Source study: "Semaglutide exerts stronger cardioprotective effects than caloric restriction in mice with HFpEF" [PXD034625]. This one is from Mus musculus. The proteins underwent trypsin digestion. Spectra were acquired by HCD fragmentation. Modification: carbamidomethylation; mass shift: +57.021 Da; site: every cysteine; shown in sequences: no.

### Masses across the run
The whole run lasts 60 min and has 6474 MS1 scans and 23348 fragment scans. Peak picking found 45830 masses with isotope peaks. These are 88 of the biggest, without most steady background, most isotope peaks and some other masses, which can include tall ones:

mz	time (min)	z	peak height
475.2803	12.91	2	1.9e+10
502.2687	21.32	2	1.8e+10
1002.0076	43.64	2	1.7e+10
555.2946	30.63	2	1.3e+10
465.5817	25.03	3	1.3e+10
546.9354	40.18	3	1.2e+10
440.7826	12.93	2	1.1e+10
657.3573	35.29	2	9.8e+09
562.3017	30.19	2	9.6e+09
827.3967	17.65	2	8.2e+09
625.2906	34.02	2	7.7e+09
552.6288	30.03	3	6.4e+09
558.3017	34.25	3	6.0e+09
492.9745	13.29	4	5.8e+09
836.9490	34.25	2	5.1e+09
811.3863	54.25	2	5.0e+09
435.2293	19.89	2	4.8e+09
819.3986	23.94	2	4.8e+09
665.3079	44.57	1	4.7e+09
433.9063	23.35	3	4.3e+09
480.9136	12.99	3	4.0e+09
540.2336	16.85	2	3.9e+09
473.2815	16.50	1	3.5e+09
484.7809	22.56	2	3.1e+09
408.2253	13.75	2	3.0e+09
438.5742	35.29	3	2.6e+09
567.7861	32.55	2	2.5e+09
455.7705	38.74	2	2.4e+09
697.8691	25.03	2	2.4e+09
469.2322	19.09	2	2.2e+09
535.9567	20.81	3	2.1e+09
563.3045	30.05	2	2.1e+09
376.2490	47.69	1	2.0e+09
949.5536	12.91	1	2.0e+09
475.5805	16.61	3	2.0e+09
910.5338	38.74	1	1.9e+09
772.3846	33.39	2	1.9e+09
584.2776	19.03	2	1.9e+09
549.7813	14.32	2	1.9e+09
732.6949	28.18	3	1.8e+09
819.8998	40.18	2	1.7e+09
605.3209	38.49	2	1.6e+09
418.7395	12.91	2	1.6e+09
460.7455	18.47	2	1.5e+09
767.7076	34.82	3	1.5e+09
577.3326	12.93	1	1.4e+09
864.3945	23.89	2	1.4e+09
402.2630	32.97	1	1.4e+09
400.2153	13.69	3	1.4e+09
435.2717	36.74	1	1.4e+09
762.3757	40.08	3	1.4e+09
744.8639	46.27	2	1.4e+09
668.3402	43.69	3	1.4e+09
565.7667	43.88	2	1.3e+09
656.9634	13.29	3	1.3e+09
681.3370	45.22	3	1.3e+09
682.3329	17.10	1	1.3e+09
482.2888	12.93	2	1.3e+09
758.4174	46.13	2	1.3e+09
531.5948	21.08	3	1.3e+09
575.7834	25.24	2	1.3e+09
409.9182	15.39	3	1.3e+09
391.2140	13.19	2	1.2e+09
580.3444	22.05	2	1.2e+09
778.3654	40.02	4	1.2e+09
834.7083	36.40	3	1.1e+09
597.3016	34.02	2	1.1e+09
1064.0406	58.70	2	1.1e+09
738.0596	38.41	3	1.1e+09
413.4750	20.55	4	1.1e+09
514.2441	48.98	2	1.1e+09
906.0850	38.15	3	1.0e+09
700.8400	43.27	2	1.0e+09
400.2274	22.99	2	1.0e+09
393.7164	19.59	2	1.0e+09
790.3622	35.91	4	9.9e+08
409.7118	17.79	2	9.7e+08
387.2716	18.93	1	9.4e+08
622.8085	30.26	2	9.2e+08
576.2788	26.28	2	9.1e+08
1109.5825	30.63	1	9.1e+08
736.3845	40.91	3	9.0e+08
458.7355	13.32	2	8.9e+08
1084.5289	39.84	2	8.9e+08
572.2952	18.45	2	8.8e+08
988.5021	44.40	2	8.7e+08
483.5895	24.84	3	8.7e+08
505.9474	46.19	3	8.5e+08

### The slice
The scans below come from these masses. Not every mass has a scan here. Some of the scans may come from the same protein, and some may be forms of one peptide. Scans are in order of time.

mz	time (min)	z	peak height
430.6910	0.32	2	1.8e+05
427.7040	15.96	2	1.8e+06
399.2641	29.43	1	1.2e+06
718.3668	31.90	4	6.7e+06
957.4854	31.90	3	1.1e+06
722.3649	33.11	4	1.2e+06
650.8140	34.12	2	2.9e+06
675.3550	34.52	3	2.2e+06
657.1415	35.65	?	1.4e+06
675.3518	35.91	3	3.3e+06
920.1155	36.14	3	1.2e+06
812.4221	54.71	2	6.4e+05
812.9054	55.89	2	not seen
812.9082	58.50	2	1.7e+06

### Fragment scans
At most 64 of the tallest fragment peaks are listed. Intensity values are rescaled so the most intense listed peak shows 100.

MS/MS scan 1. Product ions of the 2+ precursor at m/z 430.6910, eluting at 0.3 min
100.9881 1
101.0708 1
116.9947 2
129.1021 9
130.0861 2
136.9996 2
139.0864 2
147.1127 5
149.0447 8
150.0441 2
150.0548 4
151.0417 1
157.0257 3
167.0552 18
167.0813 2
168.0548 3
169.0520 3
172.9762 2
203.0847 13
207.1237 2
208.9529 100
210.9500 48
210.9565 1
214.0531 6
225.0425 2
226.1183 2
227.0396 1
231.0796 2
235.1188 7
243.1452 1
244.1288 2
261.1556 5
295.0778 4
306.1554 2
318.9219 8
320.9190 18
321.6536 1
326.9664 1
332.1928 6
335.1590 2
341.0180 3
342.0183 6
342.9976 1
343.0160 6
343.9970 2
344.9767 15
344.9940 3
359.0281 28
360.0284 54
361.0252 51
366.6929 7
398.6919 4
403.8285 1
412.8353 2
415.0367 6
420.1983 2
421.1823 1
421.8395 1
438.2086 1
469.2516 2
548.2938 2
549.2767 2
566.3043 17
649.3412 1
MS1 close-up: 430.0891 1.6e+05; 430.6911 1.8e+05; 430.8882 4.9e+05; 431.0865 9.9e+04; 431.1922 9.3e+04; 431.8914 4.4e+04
Annotated peaks: {"y1": 147.1127, "y2": 261.1556, "y3": 332.1928, "y4": 469.2516, "y5": 566.3043, "b2": 295.0778, "y1-H2O": 129.1021, "y1-NH3": 130.0861, "y2-H2O": 243.1452, "y2-NH3": 244.1288, "y5-NH3": 549.2767, "y6-CH4SO": 649.3412, "b2-CH4SO": 231.0796, "precursor-CH4SO(2+)": 398.6919}
Best candidate: M(+15.99)M(+15.99)PHANK - strong, 90%

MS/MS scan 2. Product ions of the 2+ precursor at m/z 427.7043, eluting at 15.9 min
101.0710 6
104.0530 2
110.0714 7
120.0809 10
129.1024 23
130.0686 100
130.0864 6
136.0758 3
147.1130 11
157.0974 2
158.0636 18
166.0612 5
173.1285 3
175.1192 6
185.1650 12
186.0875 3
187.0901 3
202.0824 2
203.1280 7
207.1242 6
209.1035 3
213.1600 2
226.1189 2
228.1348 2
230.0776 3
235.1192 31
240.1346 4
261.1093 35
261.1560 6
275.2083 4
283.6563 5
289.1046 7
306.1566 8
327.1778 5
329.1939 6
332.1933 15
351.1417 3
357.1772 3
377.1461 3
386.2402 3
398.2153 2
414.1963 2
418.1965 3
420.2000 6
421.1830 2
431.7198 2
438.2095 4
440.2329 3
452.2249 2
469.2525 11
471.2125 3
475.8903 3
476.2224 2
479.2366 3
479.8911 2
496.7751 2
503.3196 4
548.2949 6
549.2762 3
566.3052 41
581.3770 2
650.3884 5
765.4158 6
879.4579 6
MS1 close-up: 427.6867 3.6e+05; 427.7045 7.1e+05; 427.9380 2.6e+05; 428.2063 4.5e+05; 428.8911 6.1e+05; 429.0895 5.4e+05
Against scan 1, the neutral mass is about 5.97 Da lighter. The peaks in common include scan 1's y1, y2, y3, y4 and y5. Shifted by that mass: scan 1's b2 to 289.1046.
Annotated peaks: {"y1": 147.1130, "y2": 261.1560, "y3": 332.1933, "y4": 469.2525, "y5": 566.3052, "y5(2+)": 283.6563, "b1": 158.0636, "b2": 289.1046, "y1-H2O": 129.1024, "y1-NH3": 130.0864, "y4-NH3": 452.2249, "y5-NH3": 549.2762, "a1": 130.0686, "a2": 261.1093, "internal-AN": 186.0875, "internal-PH-CO": 207.1242, "internal-HA": 209.1035, "internal-PH": 235.1192, "internal-PHA": 306.1566, "internal-PHAN": 420.2000, "M immonium": 104.0530, "H immonium": 110.0714}
Best candidate: (+26.02)-MMPHANK - strong, 85%

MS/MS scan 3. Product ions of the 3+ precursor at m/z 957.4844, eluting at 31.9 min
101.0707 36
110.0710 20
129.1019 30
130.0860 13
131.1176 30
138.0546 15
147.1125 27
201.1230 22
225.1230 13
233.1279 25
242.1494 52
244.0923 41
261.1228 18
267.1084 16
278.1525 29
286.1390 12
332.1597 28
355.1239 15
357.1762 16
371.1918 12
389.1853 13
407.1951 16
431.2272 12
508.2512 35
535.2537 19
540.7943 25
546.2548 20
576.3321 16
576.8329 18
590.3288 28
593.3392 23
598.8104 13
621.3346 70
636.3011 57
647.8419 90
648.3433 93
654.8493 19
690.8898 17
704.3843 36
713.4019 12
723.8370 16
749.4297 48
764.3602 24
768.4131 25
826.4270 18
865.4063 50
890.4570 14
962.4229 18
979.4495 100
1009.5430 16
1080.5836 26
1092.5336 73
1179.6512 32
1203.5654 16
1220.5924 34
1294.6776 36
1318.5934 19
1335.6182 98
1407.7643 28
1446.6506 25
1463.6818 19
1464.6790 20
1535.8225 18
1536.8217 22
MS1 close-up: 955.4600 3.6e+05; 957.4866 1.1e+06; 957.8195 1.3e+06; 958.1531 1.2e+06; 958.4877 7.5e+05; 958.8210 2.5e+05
Annotated peaks: {"y1": 147.1125, "y2": 278.1525, "y3": 407.1951, "y4": 535.2537, "y5": 636.3011, "y6": 764.3602, "y7": 865.4063, "y8": 979.4495, "y9": 1092.5336, "y10": 1220.5924, "y11": 1335.6182, "y12": 1463.6818, "b2": 242.1494, "b3": 371.1918, "b4": 508.2512, "b5": 621.3346, "b6": 749.4297, "b8": 1009.5430, "b9": 1080.5836, "b9(2+)": 540.7943, "b10": 1179.6512, "b10(2+)": 590.3288, "b11": 1294.6776, "b11(2+)": 647.8419, "b12": 1407.7643, "b12(2+)": 704.3843, "b13": 1535.8225, "b13(2+)": 768.4131, "y1-H2O": 129.1019, "y1-NH3": 130.0860, "y2-NH3": 261.1228, "y3-H2O": 389.1853, "y8-NH3": 962.4229, "y10-NH3": 1203.5654, "y11-NH3": 1318.5934, "y12-NH3": 1446.6506, "b2-NH3": 225.1230, "a5": 593.3392, "internal-QD": 244.0923, "internal-EH": 267.1084, "internal-AVD": 286.1390, "internal-PYA": 332.1597, "internal-DLQ": 357.1762, "internal-PYAV": 431.2272, "internal-PYAVD": 546.2548, "Q immonium": 101.0707, "H immonium": 110.0710, "b11(2+) iso1": 648.3433, "y12 iso1": 1464.6790, "b13 iso1": 1536.8217}
Best candidate: LQEHLKPYAVDLQDQINTQTQEMK - very strong, 99%

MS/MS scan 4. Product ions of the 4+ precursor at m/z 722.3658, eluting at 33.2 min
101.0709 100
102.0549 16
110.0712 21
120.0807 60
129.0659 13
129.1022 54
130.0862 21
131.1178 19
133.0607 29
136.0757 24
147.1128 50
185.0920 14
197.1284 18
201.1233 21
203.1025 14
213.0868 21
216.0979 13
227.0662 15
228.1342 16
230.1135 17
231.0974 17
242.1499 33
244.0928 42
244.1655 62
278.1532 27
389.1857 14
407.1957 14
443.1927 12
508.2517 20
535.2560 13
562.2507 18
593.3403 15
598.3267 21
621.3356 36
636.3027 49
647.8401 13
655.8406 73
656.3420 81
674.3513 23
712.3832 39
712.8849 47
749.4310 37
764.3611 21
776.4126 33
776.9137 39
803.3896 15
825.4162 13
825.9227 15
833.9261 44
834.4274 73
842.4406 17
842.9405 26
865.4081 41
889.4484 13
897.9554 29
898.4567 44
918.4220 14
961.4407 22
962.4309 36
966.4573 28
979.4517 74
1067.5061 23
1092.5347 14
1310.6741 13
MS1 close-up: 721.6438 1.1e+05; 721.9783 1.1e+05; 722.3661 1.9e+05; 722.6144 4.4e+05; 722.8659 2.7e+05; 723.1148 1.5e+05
Compared with scan 3, this peptide measures about 16.00 Da heavier. Recurring here: that scan's y2, y3, y4, y5, y6, y7, y8 and y9. Shifted by that mass, divided by the ion's charge: that scan's b10(2+) to 598.3267, b11 to 1310.6741, b11(2+) to 655.8406, b12(2+) to 712.3832, b13(2+) to 776.4126.
Annotated peaks: {"y1": 147.1128, "y2": 278.1532, "y3": 407.1957, "y4": 535.2560, "y5": 636.3027, "y6": 764.3611, "y7": 865.4081, "y8": 979.4517, "y9": 1092.5347, "b2": 242.1499, "b4": 508.2517, "b5": 621.3356, "b6": 749.4310, "b10(2+)": 598.3267, "b11": 1310.6741, "b11(2+)": 655.8406, "b12(2+)": 712.3832, "b13(2+)": 776.4126, "b14(2+)": 833.9261, "b15(2+)": 897.9554, "y1-H2O": 129.1022, "y1-NH3": 130.0862, "y3-H2O": 389.1857, "y8-H2O": 961.4407, "y8-NH3": 962.4309, "b14-NH3(2+)": 825.4162, "b15-NH3(2+)": 889.4484, "a5": 593.3403, "internal-NT": 216.0979, "internal-IN": 228.1342, "internal-TQ": 230.1135, "internal-QD": 244.0928, "internal-P(+15.99)YAVD": 562.2507, "Q immonium": 101.0709, "E immonium": 102.0549, "H immonium": 110.0712, "Y immonium": 136.0757, "b11(2+) iso1": 656.3420, "b12(2+) iso1": 712.8849, "b13(2+) iso1": 776.9137, "b14-NH3(2+) iso1": 825.9227, "b14(2+) iso1": 834.4274, "b15(2+) iso1": 898.4567}
Best candidate: LQEHLKP(+15.99)YAVDLQDQINTQTQEMK - moderate, 70%

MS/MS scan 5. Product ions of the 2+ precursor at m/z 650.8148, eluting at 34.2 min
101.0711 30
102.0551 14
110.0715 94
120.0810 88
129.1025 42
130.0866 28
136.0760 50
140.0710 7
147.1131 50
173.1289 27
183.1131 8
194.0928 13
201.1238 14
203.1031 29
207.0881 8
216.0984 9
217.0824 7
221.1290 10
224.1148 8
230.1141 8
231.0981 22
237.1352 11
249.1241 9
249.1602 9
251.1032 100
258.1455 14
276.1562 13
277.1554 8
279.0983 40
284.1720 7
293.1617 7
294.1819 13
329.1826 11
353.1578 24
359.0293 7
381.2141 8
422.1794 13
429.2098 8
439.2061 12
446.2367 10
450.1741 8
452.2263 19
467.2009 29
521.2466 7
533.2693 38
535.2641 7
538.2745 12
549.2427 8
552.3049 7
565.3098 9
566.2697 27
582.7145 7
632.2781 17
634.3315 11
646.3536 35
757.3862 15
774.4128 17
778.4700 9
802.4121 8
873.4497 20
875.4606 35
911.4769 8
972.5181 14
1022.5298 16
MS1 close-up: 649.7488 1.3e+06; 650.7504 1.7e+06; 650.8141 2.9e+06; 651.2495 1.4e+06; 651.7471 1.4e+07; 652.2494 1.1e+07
Annotated peaks: {"y1": 147.1131, "y4": 446.2367, "y5": 533.2693, "y6": 646.3536, "y7": 774.4128, "y8": 875.4606, "y9": 1022.5298, "b2": 279.0983, "y1-H2O": 129.1025, "y1-NH3": 130.0866, "y2-NH3": 201.1238, "y4-NH3": 429.2098, "y7-NH3": 757.3862, "a2": 251.1032, "internal-FT-CO": 221.1290, "internal-TQ": 230.1141, "internal-FT": 249.1241, "internal-QLS": 329.1826, "Q immonium": 101.0711, "F immonium": 120.0810, "Y immonium": 136.0760}
Best candidate: DYFTQLSNNAK - very strong, 99%

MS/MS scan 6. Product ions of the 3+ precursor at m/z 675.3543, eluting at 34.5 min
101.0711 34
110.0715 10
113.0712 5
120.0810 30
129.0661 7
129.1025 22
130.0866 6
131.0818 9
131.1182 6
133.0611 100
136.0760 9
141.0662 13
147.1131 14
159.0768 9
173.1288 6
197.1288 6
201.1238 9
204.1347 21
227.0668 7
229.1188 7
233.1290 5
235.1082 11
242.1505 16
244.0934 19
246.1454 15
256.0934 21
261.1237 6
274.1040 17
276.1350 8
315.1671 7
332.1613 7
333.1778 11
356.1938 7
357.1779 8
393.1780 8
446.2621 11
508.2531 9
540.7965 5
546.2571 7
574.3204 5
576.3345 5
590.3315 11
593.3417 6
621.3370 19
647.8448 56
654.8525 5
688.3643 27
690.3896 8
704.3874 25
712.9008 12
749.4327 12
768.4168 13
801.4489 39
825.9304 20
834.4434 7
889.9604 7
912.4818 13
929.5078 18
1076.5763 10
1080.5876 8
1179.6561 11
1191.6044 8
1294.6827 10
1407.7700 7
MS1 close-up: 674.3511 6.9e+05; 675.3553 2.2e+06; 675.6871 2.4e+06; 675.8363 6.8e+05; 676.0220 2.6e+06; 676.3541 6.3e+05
Against scan 3, the neutral mass is about 846.39 Da lighter. Recurring here: scan 3's b9(2+), b10, b10(2+), b11, b11(2+), b12, b12(2+) and b13(2+). Moved by the same mass: scan 3's y8 to 133.0611 (y1 here), y9 to 246.1454 (y2 here).
Annotated peaks: {"y1": 133.0611, "y2": 246.1454, "b2": 242.1505, "b4": 508.2531, "b5": 621.3370, "b6": 749.4327, "b9": 1080.5876, "b9(2+)": 540.7965, "b10": 1179.6561, "b10(2+)": 590.3315, "b11": 1294.6827, "b11(2+)": 647.8448, "b12": 1407.7700, "b12(2+)": 704.3874, "b13(2+)": 768.4168, "b14(2+)": 825.9304, "b15(2+)": 889.9604, "y2-NH3": 229.1188, "y3-H2O": 356.1938, "y3-NH3": 357.1779, "a5": 593.3417, "internal-PY-CO": 233.1290, "internal-YA": 235.1082, "internal-QD": 244.0934, "internal-PY": 261.1237, "internal-PYA": 332.1613, "internal-PYAVD": 546.2571, "Q immonium": 101.0711, "H immonium": 110.0715, "Y immonium": 136.0760}
Best candidate: LQEHLKPYAVDLQDQIN - very strong, 99%

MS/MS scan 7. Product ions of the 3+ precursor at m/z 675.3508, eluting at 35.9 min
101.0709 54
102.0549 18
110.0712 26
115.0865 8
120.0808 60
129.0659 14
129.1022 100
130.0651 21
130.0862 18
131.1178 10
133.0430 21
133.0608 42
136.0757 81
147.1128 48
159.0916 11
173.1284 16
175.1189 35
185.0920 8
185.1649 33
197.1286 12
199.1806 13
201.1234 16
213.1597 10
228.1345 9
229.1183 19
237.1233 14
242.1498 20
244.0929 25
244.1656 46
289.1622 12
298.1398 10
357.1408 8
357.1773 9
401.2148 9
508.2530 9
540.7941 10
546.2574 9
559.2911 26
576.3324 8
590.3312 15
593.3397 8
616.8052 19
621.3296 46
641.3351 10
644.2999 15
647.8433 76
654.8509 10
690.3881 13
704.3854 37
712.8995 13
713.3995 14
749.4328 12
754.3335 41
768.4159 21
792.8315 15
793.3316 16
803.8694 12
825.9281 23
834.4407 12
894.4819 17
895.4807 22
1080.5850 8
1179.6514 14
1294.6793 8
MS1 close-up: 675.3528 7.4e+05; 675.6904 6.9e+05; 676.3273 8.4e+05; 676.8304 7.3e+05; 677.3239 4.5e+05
The same precursor as scan 6. The peaks in common include that scan's b10, b10(2+), b11, b11(2+), b12(2+), b13(2+), b14(2+) and y1.
Annotated peaks: {"y1": 133.0608, "b2": 242.1498, "b4": 508.2530, "b5": 621.3296, "b6": 749.4328, "b9": 1080.5850, "b9(2+)": 540.7941, "b10": 1179.6514, "b10(2+)": 590.3312, "b11": 1294.6793, "b11(2+)": 647.8433, "b12(2+)": 704.3854, "b13(2+)": 768.4159, "b14(2+)": 825.9281, "y2-H2O": 228.1345, "y2-NH3": 229.1183, "y3-NH3": 357.1773, "a5": 593.3397, "internal-PYAVD": 546.2574, "Q immonium": 101.0709, "E immonium": 102.0549, "H immonium": 110.0712, "Y immonium": 136.0757}
Best candidate: LQEHLKPYAVDLQDQIN - very strong, 99%

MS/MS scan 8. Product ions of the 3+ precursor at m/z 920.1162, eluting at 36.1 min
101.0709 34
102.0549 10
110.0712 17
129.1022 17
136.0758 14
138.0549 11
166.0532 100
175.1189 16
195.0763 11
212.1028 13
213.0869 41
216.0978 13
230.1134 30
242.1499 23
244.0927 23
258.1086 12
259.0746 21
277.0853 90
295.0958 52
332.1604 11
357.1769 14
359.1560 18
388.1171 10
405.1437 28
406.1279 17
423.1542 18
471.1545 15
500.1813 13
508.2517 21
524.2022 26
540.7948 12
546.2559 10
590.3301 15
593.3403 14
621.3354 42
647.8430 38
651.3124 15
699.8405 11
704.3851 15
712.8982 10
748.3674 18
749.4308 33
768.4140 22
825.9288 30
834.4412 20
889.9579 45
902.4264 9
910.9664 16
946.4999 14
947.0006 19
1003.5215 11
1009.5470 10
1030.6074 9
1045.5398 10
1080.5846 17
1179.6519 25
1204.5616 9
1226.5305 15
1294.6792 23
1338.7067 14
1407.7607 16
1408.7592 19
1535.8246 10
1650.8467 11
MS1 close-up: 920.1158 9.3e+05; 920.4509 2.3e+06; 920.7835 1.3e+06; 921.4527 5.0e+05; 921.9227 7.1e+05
Relative to scan 3, the neutral mass is about 112.10 Da lighter. Recurring here: that scan's b10, b10(2+), b11, b11(2+), b12, b12(2+), b13 and b13(2+). Moved by the same mass: scan 3's y2 to 166.0532 (y1 here), y3 to 295.0958 (y2 here), y4 to 423.1542 (y3 here), y5 to 524.2022 (y4 here).
Annotated peaks: {"y1": 166.0532, "y2": 295.0958, "y3": 423.1542, "y4": 524.2022, "b2": 242.1499, "b4": 508.2517, "b5": 621.3354, "b6": 749.4308, "b8": 1009.5470, "b9": 1080.5846, "b9(2+)": 540.7948, "b10": 1179.6519, "b10(2+)": 590.3301, "b11": 1294.6792, "b11(2+)": 647.8430, "b12": 1407.7607, "b12(2+)": 704.3851, "b13": 1535.8246, "b13(2+)": 768.4140, "b14": 1650.8467, "b14(2+)": 825.9288, "b15(2+)": 889.9579, "b16(2+)": 946.4999, "b17(2+)": 1003.5215, "y2-H2O": 277.0853, "y3-CH4SO": 359.1560, "y3-H2O": 405.1437, "y3-NH3": 406.1279, "b18-NH3(2+)": 1045.5398, "a5": 593.3403, "internal-TQ-H2O": 212.1028, "internal-NT": 216.0978, "internal-TQ": 230.1134, "internal-QD": 244.0927, "internal-QE": 258.1086, "internal-PYA": 332.1604, "internal-DLQ": 357.1769, "internal-PYAVD": 546.2559, "Q immonium": 101.0709, "E immonium": 102.0549, "H immonium": 110.0712, "Y immonium": 136.0758, "b16(2+) iso1": 947.0006, "b12 iso1": 1408.7592}
Best candidate: LQEHLKPYAVDLQDQINTQTQEM(+15.99) - very strong, 99%

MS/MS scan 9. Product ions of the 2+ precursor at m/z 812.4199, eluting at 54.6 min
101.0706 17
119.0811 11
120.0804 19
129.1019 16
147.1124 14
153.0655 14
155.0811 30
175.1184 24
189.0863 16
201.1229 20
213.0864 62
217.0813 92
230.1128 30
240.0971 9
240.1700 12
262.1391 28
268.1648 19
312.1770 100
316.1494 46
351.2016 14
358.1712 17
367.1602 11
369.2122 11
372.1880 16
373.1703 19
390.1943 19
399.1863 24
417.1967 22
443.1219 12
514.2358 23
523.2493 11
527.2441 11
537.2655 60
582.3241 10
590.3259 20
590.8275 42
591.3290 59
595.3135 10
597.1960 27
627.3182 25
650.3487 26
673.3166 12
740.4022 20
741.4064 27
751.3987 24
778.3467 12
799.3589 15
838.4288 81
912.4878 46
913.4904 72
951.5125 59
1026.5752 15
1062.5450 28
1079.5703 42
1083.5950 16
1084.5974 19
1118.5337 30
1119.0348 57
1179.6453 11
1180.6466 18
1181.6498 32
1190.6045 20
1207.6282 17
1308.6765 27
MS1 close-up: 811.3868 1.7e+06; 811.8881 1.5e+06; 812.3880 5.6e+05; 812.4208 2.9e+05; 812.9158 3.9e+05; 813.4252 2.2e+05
Annotated peaks: {"y1": 147.1124, "y2": 262.1391, "y3": 390.1943, "y4": 537.2655, "y5": 650.3487, "y6": 751.3987, "y7": 838.4288, "y8": 951.5125, "y9": 1079.5703, "y10": 1207.6282, "y11": 1308.6765, "b2": 217.0813, "b3": 316.1494, "b4": 417.1967, "b6": 673.3166, "y1-H2O": 129.1019, "y3-H2O": 372.1880, "y3-NH3": 373.1703, "y9-NH3": 1062.5450, "y10-NH3": 1190.6045, "y10-H2O(2+)": 595.3135, "b4-H2O": 399.1863, "b5-H2O": 527.2441, "a2": 189.0863, "internal-VT": 201.1229, "internal-TQ": 230.1128, "internal-TQQ": 358.1712, "Q immonium": 101.0706, "F immonium": 120.0804}
Best candidate: TDVTQQLSTLFQDK - strong, 90%

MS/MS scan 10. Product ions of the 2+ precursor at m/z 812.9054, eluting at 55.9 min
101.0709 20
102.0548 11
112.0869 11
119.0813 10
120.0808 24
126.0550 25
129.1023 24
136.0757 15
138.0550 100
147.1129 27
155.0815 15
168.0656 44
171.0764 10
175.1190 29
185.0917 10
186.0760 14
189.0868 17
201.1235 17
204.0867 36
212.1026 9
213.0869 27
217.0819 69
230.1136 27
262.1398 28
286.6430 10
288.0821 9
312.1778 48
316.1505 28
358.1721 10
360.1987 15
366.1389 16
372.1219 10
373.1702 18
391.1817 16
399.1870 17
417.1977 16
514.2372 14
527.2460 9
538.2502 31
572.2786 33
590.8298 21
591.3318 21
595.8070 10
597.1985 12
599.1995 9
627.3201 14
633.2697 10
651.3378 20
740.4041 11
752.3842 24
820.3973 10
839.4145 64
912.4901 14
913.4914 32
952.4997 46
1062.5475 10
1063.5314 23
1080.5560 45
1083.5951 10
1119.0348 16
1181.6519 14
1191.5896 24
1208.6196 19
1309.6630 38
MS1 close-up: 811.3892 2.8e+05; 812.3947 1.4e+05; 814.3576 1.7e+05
Against scan 9, this peptide measures about 0.97 Da heavier. Shared peaks include that scan's b2, b3, b4, y1 and y2. Moved by the same mass: that scan's y4 to 538.2502, y6 to 752.3842, y7 to 839.4145, y8 to 952.4997, y9 to 1080.5560.
Annotated peaks: {"y1": 147.1129, "y2": 262.1398, "y3": 391.1817, "y4": 538.2502, "y5": 651.3378, "y6": 752.3842, "y7": 839.4145, "y8": 952.4997, "y9": 1080.5560, "y10": 1208.6196, "y11": 1309.6630, "b2": 217.0819, "b3": 316.1505, "b4": 417.1977, "y1-H2O": 129.1023, "y3-H2O": 373.1702, "y9-H2O": 1062.5475, "y9-NH3": 1063.5314, "y10-NH3": 1191.5896, "y10-H2O(2+)": 595.8070, "b4-H2O": 399.1870, "b5-H2O": 527.2460, "a2": 189.0868, "internal-VT": 201.1235, "internal-TQ-H2O": 212.1026, "internal-TQ": 230.1136, "internal-TQQ": 358.1721, "Q immonium": 101.0709, "F immonium": 120.0808}
Best candidate: TDVTQQLSTLFQ(+0.98)DK - very strong, 99%

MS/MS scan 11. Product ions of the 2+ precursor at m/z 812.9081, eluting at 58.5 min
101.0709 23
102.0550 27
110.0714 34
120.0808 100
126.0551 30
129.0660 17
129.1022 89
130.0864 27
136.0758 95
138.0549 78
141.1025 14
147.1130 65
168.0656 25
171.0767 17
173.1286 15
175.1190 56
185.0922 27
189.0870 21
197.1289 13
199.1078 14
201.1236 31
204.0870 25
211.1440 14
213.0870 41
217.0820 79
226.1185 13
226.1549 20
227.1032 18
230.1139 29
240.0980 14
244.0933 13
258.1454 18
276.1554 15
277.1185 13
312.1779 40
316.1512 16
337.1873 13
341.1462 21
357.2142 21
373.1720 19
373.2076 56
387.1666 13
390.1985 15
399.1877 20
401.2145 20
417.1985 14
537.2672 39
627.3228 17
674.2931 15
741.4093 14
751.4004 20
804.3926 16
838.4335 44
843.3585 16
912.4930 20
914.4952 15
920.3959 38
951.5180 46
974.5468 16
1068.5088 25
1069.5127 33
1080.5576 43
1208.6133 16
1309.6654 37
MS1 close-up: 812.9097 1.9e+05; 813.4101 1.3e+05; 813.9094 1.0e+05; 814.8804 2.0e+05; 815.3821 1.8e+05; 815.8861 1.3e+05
The same precursor as scan 10, but 3 min later. A modification may sit on another residue here, which would move the fragments between the two sites. The peaks in common include that scan's b2, b3, b4, y1, y9, y10 and y11.
Annotated peaks: {"y1": 147.1130, "y3": 390.1985, "y4": 537.2672, "y6": 751.4004, "y7": 838.4335, "y8": 951.5180, "y9": 1080.5576, "y10": 1208.6133, "y11": 1309.6654, "b2": 217.0820, "b3": 316.1512, "b4": 417.1985, "b6": 674.2931, "y1-H2O": 129.1022, "y1-NH3": 130.0864, "y3-NH3": 373.1720, "b4-H2O": 399.1877, "a2": 189.0870, "precursor-NH3(2+)": 804.3926, "Q immonium": 101.0709, "F immonium": 120.0808}
Best candidate: TDVTQQ(+0.98)LSTLFQDK - very strong, 98%

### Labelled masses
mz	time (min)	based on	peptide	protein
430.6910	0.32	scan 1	M(+15.99)M(+15.99)PHANK	Apoa4
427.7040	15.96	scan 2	(+26.02)-MMPHANK	Apoa4
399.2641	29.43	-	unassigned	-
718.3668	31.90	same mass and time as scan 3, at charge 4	LQEHLKPYAVDLQDQINTQTQEMK	Apoa4
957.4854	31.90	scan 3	LQEHLKPYAVDLQDQINTQTQEMK	Apoa4
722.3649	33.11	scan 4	LQEHLKP(+15.99)YAVDLQDQINTQTQEMK (uncertain)	Apoa4, if the peptide is right
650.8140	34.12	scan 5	DYFTQLSNNAK	Apoa4
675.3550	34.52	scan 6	LQEHLKPYAVDLQDQIN	Apoa4
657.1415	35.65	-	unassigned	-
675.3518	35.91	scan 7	LQEHLKPYAVDLQDQIN	Apoa4
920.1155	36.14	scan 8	LQEHLKPYAVDLQDQINTQTQEM(+15.99)	Apoa4
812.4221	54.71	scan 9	TDVTQQLSTLFQDK	Apoa4
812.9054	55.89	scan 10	TDVTQQLSTLFQ(+0.98)DK	Apoa4
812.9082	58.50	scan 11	TDVTQQ(+0.98)LSTLFQDK	Apoa4

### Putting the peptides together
- Scans 1, 2, 3, 5, 6, 7, 8, 9, 10 and 11: 6 peptides of Apolipoprotein A-IV (Apoa4, P06728). These scans cover residues 33-43, 52-65, 113-119 and 131-154 of its 395 residues. Scan 4 may belong here too.